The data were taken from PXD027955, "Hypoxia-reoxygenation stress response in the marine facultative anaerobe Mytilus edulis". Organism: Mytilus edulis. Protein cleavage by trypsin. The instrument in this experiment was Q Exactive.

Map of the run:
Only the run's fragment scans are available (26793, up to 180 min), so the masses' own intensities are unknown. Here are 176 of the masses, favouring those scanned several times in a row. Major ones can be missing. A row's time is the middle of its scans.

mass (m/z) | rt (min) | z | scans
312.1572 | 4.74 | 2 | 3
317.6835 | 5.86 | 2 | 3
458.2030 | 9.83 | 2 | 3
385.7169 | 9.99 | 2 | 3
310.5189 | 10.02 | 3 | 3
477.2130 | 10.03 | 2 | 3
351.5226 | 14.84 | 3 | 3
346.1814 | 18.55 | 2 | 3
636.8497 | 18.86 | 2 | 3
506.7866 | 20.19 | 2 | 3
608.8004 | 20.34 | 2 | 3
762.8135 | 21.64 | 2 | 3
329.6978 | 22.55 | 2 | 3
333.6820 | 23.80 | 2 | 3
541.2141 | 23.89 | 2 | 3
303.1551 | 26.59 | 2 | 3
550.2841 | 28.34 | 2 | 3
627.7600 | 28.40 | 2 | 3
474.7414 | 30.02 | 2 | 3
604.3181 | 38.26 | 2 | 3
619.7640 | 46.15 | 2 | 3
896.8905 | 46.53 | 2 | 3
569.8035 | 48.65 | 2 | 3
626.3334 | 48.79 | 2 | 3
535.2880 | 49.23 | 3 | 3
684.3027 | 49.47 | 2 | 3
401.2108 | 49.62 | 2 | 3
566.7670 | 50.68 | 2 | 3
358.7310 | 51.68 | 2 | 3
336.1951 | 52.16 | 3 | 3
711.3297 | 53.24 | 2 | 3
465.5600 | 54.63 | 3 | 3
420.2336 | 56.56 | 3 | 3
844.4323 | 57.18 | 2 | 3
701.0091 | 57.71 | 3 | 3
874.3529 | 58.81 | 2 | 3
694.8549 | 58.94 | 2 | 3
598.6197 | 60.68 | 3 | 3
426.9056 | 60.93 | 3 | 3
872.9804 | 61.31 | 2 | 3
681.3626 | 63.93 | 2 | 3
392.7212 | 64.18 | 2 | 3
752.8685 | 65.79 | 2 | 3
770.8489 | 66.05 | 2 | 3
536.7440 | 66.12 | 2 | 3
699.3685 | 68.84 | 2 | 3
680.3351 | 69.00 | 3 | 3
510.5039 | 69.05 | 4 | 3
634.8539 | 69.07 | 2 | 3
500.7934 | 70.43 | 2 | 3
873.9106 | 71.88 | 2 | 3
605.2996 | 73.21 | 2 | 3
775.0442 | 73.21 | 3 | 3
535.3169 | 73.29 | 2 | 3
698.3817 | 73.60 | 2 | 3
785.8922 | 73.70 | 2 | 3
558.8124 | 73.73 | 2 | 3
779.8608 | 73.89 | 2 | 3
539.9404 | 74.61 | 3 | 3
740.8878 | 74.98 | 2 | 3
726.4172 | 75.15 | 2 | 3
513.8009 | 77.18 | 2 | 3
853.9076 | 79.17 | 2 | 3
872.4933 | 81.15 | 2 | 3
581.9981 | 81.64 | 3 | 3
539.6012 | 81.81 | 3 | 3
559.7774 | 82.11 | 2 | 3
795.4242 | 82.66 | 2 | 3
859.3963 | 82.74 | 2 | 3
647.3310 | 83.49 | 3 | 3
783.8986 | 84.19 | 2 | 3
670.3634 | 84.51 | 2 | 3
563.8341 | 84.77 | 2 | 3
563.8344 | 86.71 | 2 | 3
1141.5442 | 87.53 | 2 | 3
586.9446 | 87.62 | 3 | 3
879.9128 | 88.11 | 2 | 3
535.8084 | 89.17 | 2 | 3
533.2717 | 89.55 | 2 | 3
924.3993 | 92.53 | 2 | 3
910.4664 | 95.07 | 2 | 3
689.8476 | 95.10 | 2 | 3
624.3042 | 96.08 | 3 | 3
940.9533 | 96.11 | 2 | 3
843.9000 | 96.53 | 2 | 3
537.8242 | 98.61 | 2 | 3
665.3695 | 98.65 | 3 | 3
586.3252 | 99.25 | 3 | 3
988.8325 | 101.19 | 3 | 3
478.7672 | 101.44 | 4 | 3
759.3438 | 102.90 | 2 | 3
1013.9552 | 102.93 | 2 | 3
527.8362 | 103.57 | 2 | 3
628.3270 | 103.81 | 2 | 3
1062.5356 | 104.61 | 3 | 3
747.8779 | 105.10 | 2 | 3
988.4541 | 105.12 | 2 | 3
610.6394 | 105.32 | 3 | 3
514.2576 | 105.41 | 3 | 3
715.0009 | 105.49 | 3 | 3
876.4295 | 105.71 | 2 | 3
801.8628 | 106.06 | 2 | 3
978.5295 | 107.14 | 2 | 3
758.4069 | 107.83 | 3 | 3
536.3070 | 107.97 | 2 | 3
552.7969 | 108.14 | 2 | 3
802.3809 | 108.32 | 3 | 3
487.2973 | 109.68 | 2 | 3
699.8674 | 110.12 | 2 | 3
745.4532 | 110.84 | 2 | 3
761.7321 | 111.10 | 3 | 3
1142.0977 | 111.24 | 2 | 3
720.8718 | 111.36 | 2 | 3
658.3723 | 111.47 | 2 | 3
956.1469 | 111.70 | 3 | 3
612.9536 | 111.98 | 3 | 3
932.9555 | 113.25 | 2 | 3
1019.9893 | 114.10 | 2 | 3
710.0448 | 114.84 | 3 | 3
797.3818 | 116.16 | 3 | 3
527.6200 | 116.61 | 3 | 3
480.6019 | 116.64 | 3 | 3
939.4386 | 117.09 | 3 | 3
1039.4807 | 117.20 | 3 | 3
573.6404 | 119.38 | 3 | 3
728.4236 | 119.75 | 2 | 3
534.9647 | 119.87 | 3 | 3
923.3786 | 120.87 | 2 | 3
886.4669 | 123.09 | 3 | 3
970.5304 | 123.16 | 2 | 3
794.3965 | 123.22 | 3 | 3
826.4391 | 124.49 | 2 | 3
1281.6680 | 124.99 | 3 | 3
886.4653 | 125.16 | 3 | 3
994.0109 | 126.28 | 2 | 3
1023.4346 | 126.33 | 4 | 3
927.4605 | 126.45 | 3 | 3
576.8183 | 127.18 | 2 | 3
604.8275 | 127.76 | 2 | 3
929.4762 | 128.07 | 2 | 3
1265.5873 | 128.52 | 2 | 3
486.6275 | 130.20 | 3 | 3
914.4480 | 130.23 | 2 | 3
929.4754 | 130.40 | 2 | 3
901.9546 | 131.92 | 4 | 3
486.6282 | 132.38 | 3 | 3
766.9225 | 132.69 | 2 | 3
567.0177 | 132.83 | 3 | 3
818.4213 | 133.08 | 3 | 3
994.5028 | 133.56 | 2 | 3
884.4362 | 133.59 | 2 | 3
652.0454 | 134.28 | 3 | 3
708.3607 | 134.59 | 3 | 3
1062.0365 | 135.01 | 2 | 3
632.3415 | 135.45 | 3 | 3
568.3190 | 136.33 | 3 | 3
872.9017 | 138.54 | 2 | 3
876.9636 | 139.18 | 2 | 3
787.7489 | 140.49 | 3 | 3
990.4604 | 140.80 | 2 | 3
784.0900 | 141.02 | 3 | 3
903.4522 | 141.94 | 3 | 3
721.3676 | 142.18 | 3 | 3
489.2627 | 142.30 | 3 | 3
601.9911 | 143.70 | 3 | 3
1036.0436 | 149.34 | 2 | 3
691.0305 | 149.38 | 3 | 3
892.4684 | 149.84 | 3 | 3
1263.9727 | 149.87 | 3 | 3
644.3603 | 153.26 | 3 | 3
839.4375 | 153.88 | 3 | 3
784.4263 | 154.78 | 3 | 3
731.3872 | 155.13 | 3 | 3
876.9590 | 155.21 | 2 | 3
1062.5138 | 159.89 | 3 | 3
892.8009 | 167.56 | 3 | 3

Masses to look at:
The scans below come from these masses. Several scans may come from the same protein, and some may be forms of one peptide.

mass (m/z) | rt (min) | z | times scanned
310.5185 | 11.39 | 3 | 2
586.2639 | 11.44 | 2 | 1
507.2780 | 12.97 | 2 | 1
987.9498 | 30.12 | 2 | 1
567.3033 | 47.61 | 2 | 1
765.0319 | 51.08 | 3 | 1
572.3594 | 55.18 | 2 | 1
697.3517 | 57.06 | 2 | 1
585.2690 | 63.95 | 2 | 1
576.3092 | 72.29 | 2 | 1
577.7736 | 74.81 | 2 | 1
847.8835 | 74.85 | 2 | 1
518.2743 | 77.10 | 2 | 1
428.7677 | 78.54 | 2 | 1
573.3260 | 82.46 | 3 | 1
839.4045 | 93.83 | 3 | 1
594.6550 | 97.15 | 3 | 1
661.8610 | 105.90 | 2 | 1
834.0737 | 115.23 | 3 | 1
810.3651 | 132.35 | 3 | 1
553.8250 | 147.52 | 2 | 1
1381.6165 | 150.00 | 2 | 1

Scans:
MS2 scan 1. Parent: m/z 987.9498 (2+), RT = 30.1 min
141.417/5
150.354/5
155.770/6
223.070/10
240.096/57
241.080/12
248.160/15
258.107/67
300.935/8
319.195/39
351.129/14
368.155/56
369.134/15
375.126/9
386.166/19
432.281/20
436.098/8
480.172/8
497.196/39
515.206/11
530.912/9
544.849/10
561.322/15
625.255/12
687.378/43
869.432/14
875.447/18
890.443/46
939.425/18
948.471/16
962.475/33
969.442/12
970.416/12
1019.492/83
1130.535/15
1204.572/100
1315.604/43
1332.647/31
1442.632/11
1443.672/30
Best match: EQQEQQGQGSGEQELATK, 0.99
Protein: PURA (MEDL_38951, A0A8S3SWU9)
What each peak is:
248.160,y2 +TK
319.195,y3 +A
432.281,y4 +L
561.322,y5 +E
875.447,y8 +GEQ
962.475,y9 +S
1019.492,y10 +G
1204.572,y12 +GQ
1332.647,y13 +Q
258.107,b2 +EQ
386.166,b3 +Q
515.206,b4 +E
1130.535,y11-NH3
1315.604,y13-NH3
1443.672,y14-NH3
240.096,b2-H2O
241.080,b2-NH3
368.155,b3-H2O
369.134,b3-NH3
497.196,b4-H2O
625.255,b5-H2O

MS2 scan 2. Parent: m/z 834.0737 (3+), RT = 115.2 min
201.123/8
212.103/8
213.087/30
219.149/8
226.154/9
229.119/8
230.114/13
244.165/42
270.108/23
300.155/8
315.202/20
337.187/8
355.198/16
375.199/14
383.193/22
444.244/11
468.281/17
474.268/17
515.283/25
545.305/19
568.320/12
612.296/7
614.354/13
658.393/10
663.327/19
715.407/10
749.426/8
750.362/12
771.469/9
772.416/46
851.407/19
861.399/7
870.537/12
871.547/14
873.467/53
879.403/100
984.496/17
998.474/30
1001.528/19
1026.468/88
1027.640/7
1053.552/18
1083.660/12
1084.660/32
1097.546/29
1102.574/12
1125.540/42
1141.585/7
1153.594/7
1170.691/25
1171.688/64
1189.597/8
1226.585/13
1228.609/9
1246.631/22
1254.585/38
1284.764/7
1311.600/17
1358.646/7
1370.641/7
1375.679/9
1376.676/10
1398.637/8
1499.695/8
Best match: FRDMLSEFVEGSTQTGTVAEAPK, 0.99
Protein: PURA (MEDL_38951, A0A8S3SWU9)
What each peak is:
244.165,y2 +PK
315.202,y3 +A
444.244,y4 +E
515.283,y5 +A
614.354,y6 +V
715.407,y7 +T
772.416,y8 +G
873.467,y9 +T
1001.528,y10 +Q
1102.574,y11 +T
1189.597,y12 +S
1246.631,y13 +G
1375.679,y14 +E
663.327,b5
750.362,b6 +S
879.403,b7 +E
1026.468,b8 +F
1125.540,b9 +V
1254.585,b10 +E
1311.600,b11 +G
1398.637,b12 +S
1499.695,b13 +T
226.154,y2-H2O
984.496,y10-NH3
1228.609,y13-H2O
1358.646,y14-NH3
861.399,b7-H2O
851.407,a7
998.474,a8
1097.546,a9
1226.585,a10
1370.641,a12
201.123,int(LS)
212.103,int(TQ-H2O)
229.119,int(VE)
230.114,int(TQ)
300.155,int(VAE)
1376.676,y14 isotope

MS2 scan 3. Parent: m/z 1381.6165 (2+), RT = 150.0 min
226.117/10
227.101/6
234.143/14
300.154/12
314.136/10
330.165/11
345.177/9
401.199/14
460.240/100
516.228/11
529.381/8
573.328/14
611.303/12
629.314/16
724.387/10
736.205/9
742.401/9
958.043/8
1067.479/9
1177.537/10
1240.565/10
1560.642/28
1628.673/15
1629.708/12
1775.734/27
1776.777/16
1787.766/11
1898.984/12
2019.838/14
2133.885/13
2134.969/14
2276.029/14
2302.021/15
Best match: DALTDLLDEFGTDDHEGQSELPESK via the M+1 peak, 0.90
Protein: a variant or close relative of PURA (MEDL_38951, A0A8S3SWU9)
What each peak is:
234.143,y2 +SK
460.240,y4 +PE
573.328,y5 +L
1240.565,y11
1628.673,y15
2019.838,y18 +DEF
300.154,b3 +DAL
401.199,b4 +T
516.228,b5 +D
629.314,b6 +L
742.401,b7 +L
1787.766,b16
2302.021,b21
345.177,y3-H2O
611.303,b6-H2O
724.387,b7-H2O
227.101,int(PE)
314.136,int(PES)
330.165,int(LTD)

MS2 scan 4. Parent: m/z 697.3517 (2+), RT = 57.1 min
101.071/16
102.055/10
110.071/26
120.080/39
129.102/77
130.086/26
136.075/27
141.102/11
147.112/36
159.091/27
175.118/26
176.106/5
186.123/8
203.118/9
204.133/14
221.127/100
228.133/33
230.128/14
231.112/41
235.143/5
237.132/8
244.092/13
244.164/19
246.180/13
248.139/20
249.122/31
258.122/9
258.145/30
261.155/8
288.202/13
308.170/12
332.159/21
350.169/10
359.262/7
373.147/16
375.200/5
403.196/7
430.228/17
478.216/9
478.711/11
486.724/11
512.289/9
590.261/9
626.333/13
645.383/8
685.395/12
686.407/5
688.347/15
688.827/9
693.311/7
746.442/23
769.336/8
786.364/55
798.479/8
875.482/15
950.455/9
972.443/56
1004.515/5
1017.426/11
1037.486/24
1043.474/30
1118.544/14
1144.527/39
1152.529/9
Best match: QFNEETSAQLVK, 0.99
Protein: UFL1 (MEDL_50629, A0A8S3TWX4)
What each peak is:
147.112,y1 +K
246.180,y2 +V
359.262,y3 +L
645.383,y6 +SAQ
746.442,y7 +T
875.482,y8 +E
1004.515,y9 +E
129.102,y1-H2O
130.086,y1-NH3
258.122,b2-H2O
373.147,b3-NH3
1017.426,b9-H2O
101.071,a1
248.139,a2
688.347,prec-H2O++
688.827,prec-NH3++
102.055,immonium E
120.080,immonium F
Looks chimeric with: TFTAWC(cam)NSHLR (2+, m/z 696.82): y1 175.118, b2 249.122, y2 288.202, b3 350.169, y4 512.289, y5 626.333, y6 786.364, y7 972.443, y8 1043.474, y9 1144.527

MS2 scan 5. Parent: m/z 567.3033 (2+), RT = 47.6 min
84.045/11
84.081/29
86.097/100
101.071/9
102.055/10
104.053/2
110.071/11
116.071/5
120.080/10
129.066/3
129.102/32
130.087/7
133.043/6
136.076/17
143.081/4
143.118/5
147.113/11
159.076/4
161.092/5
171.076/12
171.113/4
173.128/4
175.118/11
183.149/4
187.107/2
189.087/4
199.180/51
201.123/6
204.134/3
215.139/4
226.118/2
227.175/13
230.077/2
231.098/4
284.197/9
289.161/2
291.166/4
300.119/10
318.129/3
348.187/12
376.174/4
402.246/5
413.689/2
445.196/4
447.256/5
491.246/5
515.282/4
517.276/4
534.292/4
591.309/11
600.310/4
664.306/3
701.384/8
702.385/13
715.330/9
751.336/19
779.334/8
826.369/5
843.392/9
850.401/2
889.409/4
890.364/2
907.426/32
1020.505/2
Best match: IIGVC(cam)GSVGSGK, 0.99
Protein: ATP-binding cassette sub-family C member 5 (MEDL_24321, A0A8S3RPR9)
What each peak is:
147.113,y1 +K
204.134,y2 +G
291.166,y3 +S
348.187,y4 +G
447.256,y5 +V
534.292,y6 +S
591.309,y7 +G
751.336,y8 +C(cam)
376.174,y8++
850.401,y9 +V
907.426,y10 +G
1020.505,y11 +I
227.175,b2 +II
284.197,b3 +G
600.310,b6 +VC(cam)G
129.102,y1-H2O
130.087,y1-NH3
187.107,y2-NH3
889.409,y10-H2O
199.180,a2
143.118,int(IG-CO)
171.113,int(IG)
84.081,immonium K-NH3
86.097,immonium L/I
133.043,immonium C(cam)

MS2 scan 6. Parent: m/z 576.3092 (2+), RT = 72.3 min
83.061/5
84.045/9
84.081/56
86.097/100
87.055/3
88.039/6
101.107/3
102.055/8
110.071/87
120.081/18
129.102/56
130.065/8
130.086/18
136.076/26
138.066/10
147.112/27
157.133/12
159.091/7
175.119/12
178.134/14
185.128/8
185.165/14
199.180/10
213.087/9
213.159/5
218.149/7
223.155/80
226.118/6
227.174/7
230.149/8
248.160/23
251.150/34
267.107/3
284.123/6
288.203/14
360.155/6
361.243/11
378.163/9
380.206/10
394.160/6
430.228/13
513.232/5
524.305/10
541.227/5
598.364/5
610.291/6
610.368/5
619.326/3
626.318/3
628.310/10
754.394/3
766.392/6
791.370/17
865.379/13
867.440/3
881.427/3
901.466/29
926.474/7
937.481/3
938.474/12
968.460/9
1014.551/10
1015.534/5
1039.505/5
Best match: HIFTEYLTK, 0.99
Protein: ATP-binding cassette sub-family C member 5 (MEDL_24321, A0A8S3RPR9)
What each peak is:
147.112,y1 +K
248.160,y2 +T
361.243,y3 +L
524.305,y4 +Y
754.394,y6 +TE
901.466,y7 +F
1014.551,y8 +I
251.150,b2 +HI
628.310,b5 +FTE
791.370,b6 +Y
129.102,y1-H2O
130.086,y1-NH3
230.149,y2-H2O
380.206,b3-H2O
610.291,b5-H2O
223.155,a2
360.155,int(FTE-H2O)
378.163,int(FTE)
394.160,int(TEY)
541.227,int(FTEY)
84.045,immonium E-H2O
84.081,immonium K-NH3
86.097,immonium L/I
101.107,immonium K
102.055,immonium E
110.071,immonium H
120.081,immonium F
136.076,immonium Y

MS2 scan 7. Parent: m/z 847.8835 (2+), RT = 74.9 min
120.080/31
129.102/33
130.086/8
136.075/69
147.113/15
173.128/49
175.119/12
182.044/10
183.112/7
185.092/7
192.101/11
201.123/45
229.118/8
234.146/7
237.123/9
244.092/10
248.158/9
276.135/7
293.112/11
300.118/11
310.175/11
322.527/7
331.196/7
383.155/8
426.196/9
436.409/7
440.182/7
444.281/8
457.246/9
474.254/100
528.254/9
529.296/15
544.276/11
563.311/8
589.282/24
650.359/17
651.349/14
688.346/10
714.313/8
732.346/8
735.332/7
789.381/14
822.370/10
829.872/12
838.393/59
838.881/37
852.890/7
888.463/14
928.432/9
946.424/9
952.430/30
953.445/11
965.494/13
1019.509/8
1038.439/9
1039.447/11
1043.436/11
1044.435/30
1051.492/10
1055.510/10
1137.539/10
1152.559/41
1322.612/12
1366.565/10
Best match: MGSPSDTMTVVDPETK, 0.99
Protein: Choline dehydrogenase (MEDL_67507, A0A8S3VEU1)
What each peak is:
147.113,y1 +K
248.158,y2 +T
474.254,y4 +PE
589.282,y5 +D
688.346,y6 +V
888.463,y8 +TV
1019.509,y9 +M
1322.612,y12 +SDT
129.102,y1-H2O
130.086,y1-NH3
838.881,prec-H2O++
300.118,int(PSD)

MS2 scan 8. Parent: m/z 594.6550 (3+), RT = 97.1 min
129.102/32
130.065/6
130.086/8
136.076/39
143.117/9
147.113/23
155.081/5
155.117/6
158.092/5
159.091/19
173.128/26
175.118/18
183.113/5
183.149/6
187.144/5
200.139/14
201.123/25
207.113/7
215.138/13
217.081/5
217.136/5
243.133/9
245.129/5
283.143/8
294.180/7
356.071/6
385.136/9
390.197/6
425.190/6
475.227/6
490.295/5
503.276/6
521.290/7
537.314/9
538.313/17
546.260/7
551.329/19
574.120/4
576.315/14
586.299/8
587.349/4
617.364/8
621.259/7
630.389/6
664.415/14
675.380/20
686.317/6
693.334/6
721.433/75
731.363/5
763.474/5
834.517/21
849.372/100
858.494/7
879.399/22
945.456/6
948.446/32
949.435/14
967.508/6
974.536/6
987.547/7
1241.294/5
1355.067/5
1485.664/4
Best match: YGREDLDVLGLTFRK, 0.99
Protein: ARRB (MEDL_37092, A0A8S3SSM3)
What each peak is:
147.113,y1 +K
551.329,y4 +TFR
664.415,y5 +L
721.433,y6 +G
834.517,y7 +L
521.290,y13+++
621.259,b5
849.372,b7 +LD
425.190,b7++
948.446,b8 +V
129.102,y1-H2O
130.086,y1-NH3
187.144,int(LT-CO)
215.138,int(LT)
136.076,immonium Y

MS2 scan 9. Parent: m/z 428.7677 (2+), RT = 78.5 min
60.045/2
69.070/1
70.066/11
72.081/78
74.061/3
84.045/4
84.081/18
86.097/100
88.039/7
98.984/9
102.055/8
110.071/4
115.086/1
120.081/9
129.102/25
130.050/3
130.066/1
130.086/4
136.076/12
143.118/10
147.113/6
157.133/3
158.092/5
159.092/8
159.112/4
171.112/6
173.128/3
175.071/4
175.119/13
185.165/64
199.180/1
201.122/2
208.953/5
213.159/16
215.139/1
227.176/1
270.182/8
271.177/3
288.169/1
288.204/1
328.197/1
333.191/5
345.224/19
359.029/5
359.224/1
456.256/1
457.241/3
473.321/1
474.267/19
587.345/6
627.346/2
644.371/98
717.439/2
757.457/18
Best match: VLGIEGLR, 0.99
Protein: Choline dehydrogenase (MEDL_67507, A0A8S3VEU1)
What each peak is:
175.119,y1 +R
288.204,y2 +L
345.224,y3 +G
474.267,y4 +E
587.345,y5 +I
644.371,y6 +G
757.457,y7 +L
213.159,b2 +VL
270.182,b3 +G
158.092,y1-NH3
271.177,y2-NH3
328.197,y3-NH3
456.256,y4-H2O
457.241,y4-NH3
627.346,y6-NH3
185.165,a2
143.118,int(LG-CO)
171.112,int(LG)
72.081,immonium V
84.045,immonium E-H2O
86.097,immonium L/I
102.055,immonium E

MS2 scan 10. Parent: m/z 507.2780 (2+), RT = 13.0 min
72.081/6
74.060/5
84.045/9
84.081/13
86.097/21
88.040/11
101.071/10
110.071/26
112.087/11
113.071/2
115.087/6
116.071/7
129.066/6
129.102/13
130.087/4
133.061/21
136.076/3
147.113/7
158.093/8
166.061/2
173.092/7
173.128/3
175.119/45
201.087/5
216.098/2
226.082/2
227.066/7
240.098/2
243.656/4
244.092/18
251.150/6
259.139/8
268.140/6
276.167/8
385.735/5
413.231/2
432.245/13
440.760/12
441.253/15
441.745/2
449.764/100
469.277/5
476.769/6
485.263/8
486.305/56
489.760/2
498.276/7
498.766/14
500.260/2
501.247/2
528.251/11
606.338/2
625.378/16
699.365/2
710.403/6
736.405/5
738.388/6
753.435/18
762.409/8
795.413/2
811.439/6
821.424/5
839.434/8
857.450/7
Best match: DQQRPLTR, 0.99
Protein: ARRB (MEDL_37092, A0A8S3SSM3)
What each peak is:
175.119,y1 +R
276.167,y2 +T
486.305,y4 +PL
243.656,y4++
385.735,y6++ +QR
449.764,y7++ +Q
244.092,b2 +DQ
528.251,b4 +QR
738.388,b6 +PL
839.434,b7 +T
158.093,y1-NH3
259.139,y2-NH3
469.277,y4-NH3
625.378,y5-NH3
753.435,y6-NH3
440.760,y7-H2O++
441.253,y7-NH3++
226.082,b2-H2O
227.066,b2-NH3
821.424,b7-H2O
88.040,a1
216.098,a2
500.260,a4
811.439,a7
498.276,prec-H2O++
498.766,prec-NH3++
74.060,immonium T
84.045,immonium Q-NH3
86.097,immonium L/I
101.071,immonium Q
112.087,immonium R-NH3

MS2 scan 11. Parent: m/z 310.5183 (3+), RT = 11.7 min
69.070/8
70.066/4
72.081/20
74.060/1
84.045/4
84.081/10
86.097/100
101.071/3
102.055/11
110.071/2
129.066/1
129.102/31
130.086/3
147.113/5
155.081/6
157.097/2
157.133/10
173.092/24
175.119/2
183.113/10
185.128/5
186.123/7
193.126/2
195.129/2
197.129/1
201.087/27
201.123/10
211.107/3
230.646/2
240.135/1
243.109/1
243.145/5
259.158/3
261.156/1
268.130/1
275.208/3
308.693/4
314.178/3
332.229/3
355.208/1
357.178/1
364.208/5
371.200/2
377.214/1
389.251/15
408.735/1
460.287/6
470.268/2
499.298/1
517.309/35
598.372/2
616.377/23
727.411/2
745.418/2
Best match: IAEVGAGGKK, 0.99
Protein: PURA (MEDL_38951, A0A8S3SWU9)
What each peak is:
147.113,y1 +K
74.060,y1++
275.208,y2 +K
332.229,y3 +G
389.251,y4 +G
195.129,y4++
460.287,y5 +A
230.646,y5++
517.309,y6 +G
259.158,y6++
616.377,y7 +V
308.693,y7++
745.418,y8 +E
408.735,y9++ +A
185.128,b2 +IA
129.102,y1-H2O
130.086,y1-NH3
727.411,y8-H2O
364.208,y8-H2O++
157.133,a2
101.071,int(GA-CO)
129.066,int(GA)
157.097,int(VG)
173.092,int(AE-CO)
186.123,int(GK)
201.087,int(AE)
243.109,int(GAGG)
243.145,int(GGK)
357.178,int(AEVG)
72.081,immonium V
84.045,immonium E-H2O
84.081,immonium K-NH3
86.097,immonium L/I
102.055,immonium E

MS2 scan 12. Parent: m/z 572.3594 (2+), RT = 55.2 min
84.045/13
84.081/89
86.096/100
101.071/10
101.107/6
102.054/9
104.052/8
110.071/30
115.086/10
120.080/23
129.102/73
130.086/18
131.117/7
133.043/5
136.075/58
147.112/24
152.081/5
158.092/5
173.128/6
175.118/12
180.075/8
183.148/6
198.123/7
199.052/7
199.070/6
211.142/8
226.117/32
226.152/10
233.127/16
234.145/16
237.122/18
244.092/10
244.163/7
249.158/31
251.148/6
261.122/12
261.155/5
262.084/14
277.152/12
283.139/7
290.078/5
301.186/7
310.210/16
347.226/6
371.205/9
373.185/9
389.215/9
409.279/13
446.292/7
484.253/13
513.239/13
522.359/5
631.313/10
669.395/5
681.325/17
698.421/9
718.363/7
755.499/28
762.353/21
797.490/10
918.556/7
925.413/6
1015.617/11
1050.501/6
Best match: KNALIEKLSK, 0.75
Protein: Uncharacterized protein (MEDL_17639, A0A8S3R5Y6), if the peptide is right
What each peak is:
147.112,y1 +K
234.145,y2 +S
347.226,y3 +L
1015.617,y9
669.395,b6
797.490,b7 +K
129.102,y1-H2O
130.086,y1-NH3
226.117,b2-NH3
101.107,a1
84.045,immonium E-H2O
84.081,immonium K-NH3
86.096,immonium L/I
102.054,immonium E

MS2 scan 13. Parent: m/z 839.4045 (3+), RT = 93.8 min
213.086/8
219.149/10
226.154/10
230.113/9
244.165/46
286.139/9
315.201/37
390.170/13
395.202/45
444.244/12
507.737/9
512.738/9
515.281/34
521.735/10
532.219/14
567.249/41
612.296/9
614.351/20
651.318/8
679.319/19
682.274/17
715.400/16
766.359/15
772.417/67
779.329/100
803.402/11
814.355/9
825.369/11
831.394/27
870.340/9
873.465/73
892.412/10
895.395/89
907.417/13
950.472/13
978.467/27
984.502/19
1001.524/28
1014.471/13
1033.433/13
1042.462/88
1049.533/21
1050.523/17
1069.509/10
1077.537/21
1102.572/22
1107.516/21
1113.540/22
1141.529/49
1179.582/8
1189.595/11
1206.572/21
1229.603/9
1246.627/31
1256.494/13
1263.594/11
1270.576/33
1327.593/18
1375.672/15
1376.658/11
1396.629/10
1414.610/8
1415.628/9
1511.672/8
Against scan 2, the neutral mass is about 15.99 Da heavier. The peaks in common include scan 2's y7, y8, y9, y10, y11, y12, y13 and y14. Shifted by that mass: that scan's b5 to 679.319, b6 to 766.359, b7 to 895.395, b8 to 1042.462, b9 to 1141.529.
Best match: FRDM(ox)LSEFVEGSTQTGTVAEAPK, 0.99
Protein: PURA (MEDL_38951, A0A8S3SWU9)
What each peak is:
244.165,y2 +PK
315.201,y3 +A
444.244,y4 +E
515.281,y5 +A
614.351,y6 +V
715.400,y7 +T
772.417,y8 +G
873.465,y9 +T
1001.524,y10 +Q
1102.572,y11 +T
1189.595,y12 +S
1246.627,y13 +G
1375.672,y14 +E
679.319,b5
766.359,b6 +S
895.395,b7 +E
1042.462,b8 +F
521.735,b8++
1141.529,b9 +V
1270.576,b10 +E
1327.593,b11 +G
226.154,y2-H2O
984.502,y10-NH3
1229.603,y13-NH3
831.394,b7-CH4SO
978.467,b8-CH4SO
1077.537,b9-CH4SO
1206.572,b10-CH4SO
1263.594,b11-CH4SO
1396.629,b12-H2O
1014.471,a8
1113.540,a9
230.113,int(TQ)
286.139,int(VEG)

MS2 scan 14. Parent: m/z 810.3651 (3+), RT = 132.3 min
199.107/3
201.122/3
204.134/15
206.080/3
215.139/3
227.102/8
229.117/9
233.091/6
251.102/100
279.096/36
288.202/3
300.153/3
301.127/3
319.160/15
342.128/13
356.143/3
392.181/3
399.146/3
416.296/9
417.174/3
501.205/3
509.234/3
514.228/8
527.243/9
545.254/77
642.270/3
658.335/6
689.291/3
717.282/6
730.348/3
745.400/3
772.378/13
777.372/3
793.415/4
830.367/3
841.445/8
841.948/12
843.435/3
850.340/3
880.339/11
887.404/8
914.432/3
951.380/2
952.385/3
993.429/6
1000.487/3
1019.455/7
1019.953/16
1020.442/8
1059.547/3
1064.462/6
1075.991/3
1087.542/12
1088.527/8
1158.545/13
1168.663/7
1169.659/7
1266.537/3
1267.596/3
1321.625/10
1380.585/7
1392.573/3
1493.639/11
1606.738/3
Best match: DYLTDFSEHYASLDNLPEDGK, 0.99
Protein: a variant or close relative of PURA (MEDL_38951, A0A8S3SWU9)
What each peak is:
204.134,y2 +GK
319.160,y3 +D
545.254,y5 +PE
658.335,y6 +L
772.378,y7 +N
887.404,y8 +D
1000.487,y9 +L
1158.545,y11 +AS
1321.625,y12 +Y
1019.455,y18++
1075.991,y19++ +L
279.096,b2 +DY
392.181,b3 +L
527.243,y5-H2O
251.102,a2
199.107,int(PE-CO)
201.122,int(SL)
215.139,int(LT)
227.102,int(PE)
229.117,int(LD)
301.127,int(HY)
342.128,int(PED)
399.146,int(PEDG)
501.205,int(FSEH)
1019.953,y18++ isotope

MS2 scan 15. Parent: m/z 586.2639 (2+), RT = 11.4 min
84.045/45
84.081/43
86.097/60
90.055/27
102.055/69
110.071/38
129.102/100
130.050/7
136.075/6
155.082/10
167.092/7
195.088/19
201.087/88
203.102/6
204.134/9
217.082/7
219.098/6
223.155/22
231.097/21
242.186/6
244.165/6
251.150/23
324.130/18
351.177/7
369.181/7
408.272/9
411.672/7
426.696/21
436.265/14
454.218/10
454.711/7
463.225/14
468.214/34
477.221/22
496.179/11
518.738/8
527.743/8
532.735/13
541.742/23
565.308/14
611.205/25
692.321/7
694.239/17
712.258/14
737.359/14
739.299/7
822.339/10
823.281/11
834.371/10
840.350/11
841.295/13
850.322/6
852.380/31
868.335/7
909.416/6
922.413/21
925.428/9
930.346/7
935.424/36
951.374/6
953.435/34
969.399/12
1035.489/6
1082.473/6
Best match: LKGHEGDDTEA, 0.99
Protein: ARRB (MEDL_37092, A0A8S3SSM3)
What each peak is:
90.055,y1 +A
219.098,y2 +E
930.346,y9
242.186,b2 +LK
436.265,b4 +GH
565.308,b5 +E
737.359,b7 +GD
369.181,b7++
852.380,b8 +D
426.696,b8++
953.435,b9 +T
477.221,b9++
1082.473,b10 +E
541.742,b10++
201.087,y2-H2O
834.371,b8-H2O
935.424,b9-H2O
468.214,b9-H2O++
532.735,b10-H2O++
408.272,a4
167.092,int(GH-CO)
195.088,int(GH)
203.102,int(TE-CO)
217.082,int(DT)
231.097,int(TE)
324.130,int(GHE)
84.045,immonium E-H2O
84.081,immonium K-NH3
86.097,immonium L/I
102.055,immonium E
110.071,immonium H

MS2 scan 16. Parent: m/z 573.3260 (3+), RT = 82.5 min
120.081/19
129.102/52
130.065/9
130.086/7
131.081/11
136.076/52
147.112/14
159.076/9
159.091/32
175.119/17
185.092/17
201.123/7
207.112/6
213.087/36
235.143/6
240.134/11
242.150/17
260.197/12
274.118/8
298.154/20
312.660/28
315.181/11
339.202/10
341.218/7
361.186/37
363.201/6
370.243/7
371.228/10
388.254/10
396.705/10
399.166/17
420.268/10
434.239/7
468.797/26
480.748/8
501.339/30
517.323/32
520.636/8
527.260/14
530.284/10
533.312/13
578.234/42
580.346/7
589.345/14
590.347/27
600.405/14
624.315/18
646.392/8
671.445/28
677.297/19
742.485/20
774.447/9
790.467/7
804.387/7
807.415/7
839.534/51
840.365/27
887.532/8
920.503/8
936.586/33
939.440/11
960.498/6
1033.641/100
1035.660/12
Best match: unassigned

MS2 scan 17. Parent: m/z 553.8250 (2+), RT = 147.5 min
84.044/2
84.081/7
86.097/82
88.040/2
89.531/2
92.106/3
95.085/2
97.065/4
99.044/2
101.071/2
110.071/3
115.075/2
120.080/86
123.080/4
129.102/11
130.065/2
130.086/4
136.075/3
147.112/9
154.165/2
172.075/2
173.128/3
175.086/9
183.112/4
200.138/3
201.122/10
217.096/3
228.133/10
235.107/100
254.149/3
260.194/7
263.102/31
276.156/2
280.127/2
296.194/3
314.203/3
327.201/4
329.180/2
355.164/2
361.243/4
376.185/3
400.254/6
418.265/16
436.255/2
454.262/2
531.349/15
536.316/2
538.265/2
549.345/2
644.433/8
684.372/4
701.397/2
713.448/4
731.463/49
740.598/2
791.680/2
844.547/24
Best match: DFLSLLGTLK, 0.99
Protein: EF-hand domain-containing protein (MEDL_57602, A0A8S3UHL9)
What each peak is:
147.112,y1 +K
260.194,y2 +L
361.243,y3 +T
418.265,y4 +G
531.349,y5 +L
644.433,y6 +L
731.463,y7 +S
844.547,y8 +L
263.102,b2 +DF
376.185,b3 +L
129.102,y1-H2O
130.086,y1-NH3
400.254,y4-H2O
314.203,y6-NH3++
713.448,y7-H2O
88.040,a1
235.107,a2
173.128,int(LS-CO)
183.112,int(LS-H2O)
201.122,int(LS)
84.081,immonium K-NH3
86.097,immonium L/I
120.080,immonium F

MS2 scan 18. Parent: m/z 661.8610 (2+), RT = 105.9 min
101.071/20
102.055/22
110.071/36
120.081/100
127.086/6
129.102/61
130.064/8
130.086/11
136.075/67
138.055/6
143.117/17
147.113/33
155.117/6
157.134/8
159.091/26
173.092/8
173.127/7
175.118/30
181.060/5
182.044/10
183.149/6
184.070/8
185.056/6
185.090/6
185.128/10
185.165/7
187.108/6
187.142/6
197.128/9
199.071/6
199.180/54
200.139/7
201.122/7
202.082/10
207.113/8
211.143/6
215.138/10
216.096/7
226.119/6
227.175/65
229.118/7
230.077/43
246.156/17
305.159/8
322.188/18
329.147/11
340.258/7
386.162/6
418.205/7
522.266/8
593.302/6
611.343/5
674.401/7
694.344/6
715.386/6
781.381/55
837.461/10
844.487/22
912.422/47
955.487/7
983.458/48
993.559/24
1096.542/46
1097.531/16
Best match: LLLAMSTAAEFR, 0.99
Protein: PURA (MEDL_38951, A0A8S3SWU9)
What each peak is:
175.118,y1 +R
322.188,y2 +F
522.266,y4 +AE
593.302,y5 +A
694.344,y6 +T
781.381,y7 +S
912.422,y8 +M
983.458,y9 +A
1096.542,y10 +L
227.175,b2 +LL
340.258,b3 +L
305.159,y2-NH3
199.180,a2
157.134,int(LA-CO)
173.092,int(TA)
185.128,int(LA)
102.055,immonium E
120.081,immonium F

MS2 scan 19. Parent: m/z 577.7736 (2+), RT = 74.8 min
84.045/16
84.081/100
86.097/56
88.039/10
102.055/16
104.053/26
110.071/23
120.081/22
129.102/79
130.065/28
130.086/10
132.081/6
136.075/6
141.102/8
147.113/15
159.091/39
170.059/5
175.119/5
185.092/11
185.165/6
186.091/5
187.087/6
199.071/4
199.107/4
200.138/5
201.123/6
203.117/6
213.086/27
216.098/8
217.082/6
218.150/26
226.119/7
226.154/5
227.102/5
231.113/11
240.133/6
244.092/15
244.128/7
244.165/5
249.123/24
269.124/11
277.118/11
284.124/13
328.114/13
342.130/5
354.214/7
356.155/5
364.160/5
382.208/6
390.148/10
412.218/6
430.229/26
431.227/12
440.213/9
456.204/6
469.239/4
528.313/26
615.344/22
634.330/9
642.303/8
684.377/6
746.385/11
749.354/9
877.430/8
Best match: EFMMSPGNIK via the M+1 peak, 0.99
Protein: ARRB (MEDL_37092, A0A8S3SSM3)
What each peak is:
147.113,y1 +K
528.313,y5
615.344,y6 +S
746.385,y7 +M
877.430,y8 +M
277.118,b2 +EF
129.102,y1-H2O
130.086,y1-NH3
390.148,b3-H2O
102.055,a1
249.123,a2
269.124,int(PGN)
356.155,int(SPGN)
382.208,int(PGNI)
84.045,immonium E-H2O
84.081,immonium K-NH3
86.097,immonium L/I
104.053,immonium M
120.081,immonium F

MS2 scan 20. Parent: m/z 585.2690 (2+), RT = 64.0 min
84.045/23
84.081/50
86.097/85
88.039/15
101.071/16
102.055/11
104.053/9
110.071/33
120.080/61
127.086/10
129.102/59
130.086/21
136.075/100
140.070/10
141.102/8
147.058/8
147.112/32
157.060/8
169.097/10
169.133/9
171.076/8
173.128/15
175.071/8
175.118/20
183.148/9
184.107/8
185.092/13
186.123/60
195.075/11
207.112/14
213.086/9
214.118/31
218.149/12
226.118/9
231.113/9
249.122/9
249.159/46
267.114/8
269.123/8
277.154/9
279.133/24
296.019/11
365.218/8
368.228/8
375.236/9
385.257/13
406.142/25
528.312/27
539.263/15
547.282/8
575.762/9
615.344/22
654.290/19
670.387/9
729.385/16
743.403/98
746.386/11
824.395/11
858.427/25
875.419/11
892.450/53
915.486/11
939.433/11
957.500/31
Best match: EFM(ox)MSPGNIK, 0.90
Protein: ARRB (MEDL_37092, A0A8S3SSM3)
What each peak is:
147.112,y1 +K
528.312,y5
615.344,y6 +S
746.386,y7 +M
129.102,y1-H2O
130.086,y1-NH3
875.419,y8-H2O
406.142,b3-H2O
102.055,a1
249.122,a2
269.123,int(PGN)
84.045,immonium E-H2O
84.081,immonium K-NH3
86.097,immonium L/I
104.053,immonium M
120.080,immonium F

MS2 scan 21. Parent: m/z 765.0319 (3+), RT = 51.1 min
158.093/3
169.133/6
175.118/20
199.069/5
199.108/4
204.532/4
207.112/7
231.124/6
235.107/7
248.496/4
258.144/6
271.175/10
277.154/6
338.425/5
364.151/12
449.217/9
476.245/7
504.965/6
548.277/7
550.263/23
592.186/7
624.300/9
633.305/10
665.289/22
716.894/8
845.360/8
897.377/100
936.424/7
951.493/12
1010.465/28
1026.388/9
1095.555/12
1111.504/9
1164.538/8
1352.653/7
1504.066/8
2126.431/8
Best match: LKHEDTNLGSSTIMTDTC(pam)QK, 0.40
Protein: ARRB (MEDL_37092, A0A8S3SSM3), if the peptide is right
What each peak is:
449.217,y3 +C(pam)QK
550.263,y4 +T
665.289,y5 +D
897.377,y7 +MT
1010.465,y8 +I
1111.504,y9 +T
951.493,b8
476.245,b8++
1095.555,b10 +GS
548.277,b10++
258.144,y2-NH3
633.305,b12-H2O++

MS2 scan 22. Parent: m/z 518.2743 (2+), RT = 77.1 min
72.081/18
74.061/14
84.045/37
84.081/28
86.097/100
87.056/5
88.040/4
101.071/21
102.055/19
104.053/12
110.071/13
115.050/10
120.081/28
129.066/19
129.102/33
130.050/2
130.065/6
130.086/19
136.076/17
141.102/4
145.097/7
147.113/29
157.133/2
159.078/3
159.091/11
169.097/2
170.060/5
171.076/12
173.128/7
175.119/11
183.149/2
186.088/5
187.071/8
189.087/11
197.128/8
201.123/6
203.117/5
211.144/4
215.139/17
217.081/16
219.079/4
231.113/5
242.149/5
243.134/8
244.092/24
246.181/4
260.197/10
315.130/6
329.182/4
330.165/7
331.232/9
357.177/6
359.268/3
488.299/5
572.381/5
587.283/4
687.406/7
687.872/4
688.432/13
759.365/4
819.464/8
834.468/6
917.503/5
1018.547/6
Best match: SEMIVSEIK, 0.65
Protein: Uncharacterized protein C19orf44 homolog (MEDL_42241, A0A8S3T6Z5), if the peptide is right
What each peak is:
147.113,y1 +K
260.197,y2 +I
688.432,y6
819.464,y7 +M
217.081,b2 +SE
129.102,y1-H2O
130.086,y1-NH3
189.087,a2
330.165,int(SEI)
72.081,immonium V
84.045,immonium E-H2O
84.081,immonium K-NH3
86.097,immonium L/I
102.055,immonium E
104.053,immonium M

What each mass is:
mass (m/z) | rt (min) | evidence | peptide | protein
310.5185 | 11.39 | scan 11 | IAEVGAGGKK | PURA (A0A8S3SWU9)
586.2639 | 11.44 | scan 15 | LKGHEGDDTEA | ARRB (A0A8S3SSM3)
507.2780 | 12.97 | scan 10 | DQQRPLTR | ARRB (A0A8S3SSM3)
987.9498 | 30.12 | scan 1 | EQQEQQGQGSGEQELATK | PURA (A0A8S3SWU9)
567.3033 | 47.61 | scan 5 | IIGVC(cam)GSVGSGK | ATP-binding cassette sub-family C member 5 (A0A8S3RPR9)
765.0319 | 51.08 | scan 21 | LKHEDTNLGSSTIMTDTC(pam)QK (only a guess) | ARRB (A0A8S3SSM3), if the peptide is right
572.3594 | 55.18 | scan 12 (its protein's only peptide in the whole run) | KNALIEKLSK (uncertain) | Uncharacterized protein (A0A8S3R5Y6), if the peptide is right (rests on one peptide)
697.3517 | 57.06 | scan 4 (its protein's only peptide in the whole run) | QFNEETSAQLVK | UFL1 (A0A8S3TWX4) (rests on one peptide)
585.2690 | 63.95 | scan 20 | EFM(ox)MSPGNIK | ARRB (A0A8S3SSM3)
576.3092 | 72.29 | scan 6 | HIFTEYLTK | ATP-binding cassette sub-family C member 5 (A0A8S3RPR9)
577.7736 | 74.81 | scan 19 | EFMMSPGNIK via the M+1 peak | ARRB (A0A8S3SSM3)
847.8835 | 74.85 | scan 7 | MGSPSDTMTVVDPETK | Choline dehydrogenase (A0A8S3VEU1)
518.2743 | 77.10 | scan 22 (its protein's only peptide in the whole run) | SEMIVSEIK (uncertain) | Uncharacterized protein C19orf44 homolog (A0A8S3T6Z5), if the peptide is right (rests on one peptide)
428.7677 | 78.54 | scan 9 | VLGIEGLR | Choline dehydrogenase (A0A8S3VEU1)
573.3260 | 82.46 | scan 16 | unlabelled | -
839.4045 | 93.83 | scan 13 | FRDM(ox)LSEFVEGSTQTGTVAEAPK | PURA (A0A8S3SWU9)
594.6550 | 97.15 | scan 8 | YGREDLDVLGLTFRK | ARRB (A0A8S3SSM3)
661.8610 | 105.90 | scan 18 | LLLAMSTAAEFR | PURA (A0A8S3SWU9)
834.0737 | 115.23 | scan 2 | FRDMLSEFVEGSTQTGTVAEAPK | PURA (A0A8S3SWU9)
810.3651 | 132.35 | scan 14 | DYLTDFSEHYASLDNLPEDGK | a variant or close relative of PURA (A0A8S3SWU9)
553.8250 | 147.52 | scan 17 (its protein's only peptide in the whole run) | DFLSLLGTLK | EF-hand domain-containing protein (A0A8S3UHL9) (rests on one peptide)
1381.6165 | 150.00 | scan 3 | DALTDLLDEFGTDDHEGQSELPESK via the M+1 peak | a variant or close relative of PURA (A0A8S3SWU9)

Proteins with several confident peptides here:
- Scans 1, 2, 3, 11, 13, 14 and 18: 6 peptides of PURA (MEDL_38951, A0A8S3SWU9) or of its close relatives.
- Scans 5 and 6: 2 peptides of ATP-binding cassette sub-family C member 5 (MEDL_24321, A0A8S3RPR9). These scans cover residues 1824-1835 and 1956-1964 of its 2606 residues.
- Scans 7 and 9: 2 peptides of Choline dehydrogenase (MEDL_67507, A0A8S3VEU1). These scans cover residues 992-1015 of its 1068 residues.
- Scans 8, 10, 15, 19 and 20: 4 peptides of ARRB (MEDL_37092, A0A8S3SSM3). These scans cover residues 75-89, 104-111, 201-210 and 415-425 of its 425 residues. Scan 21 may belong here too.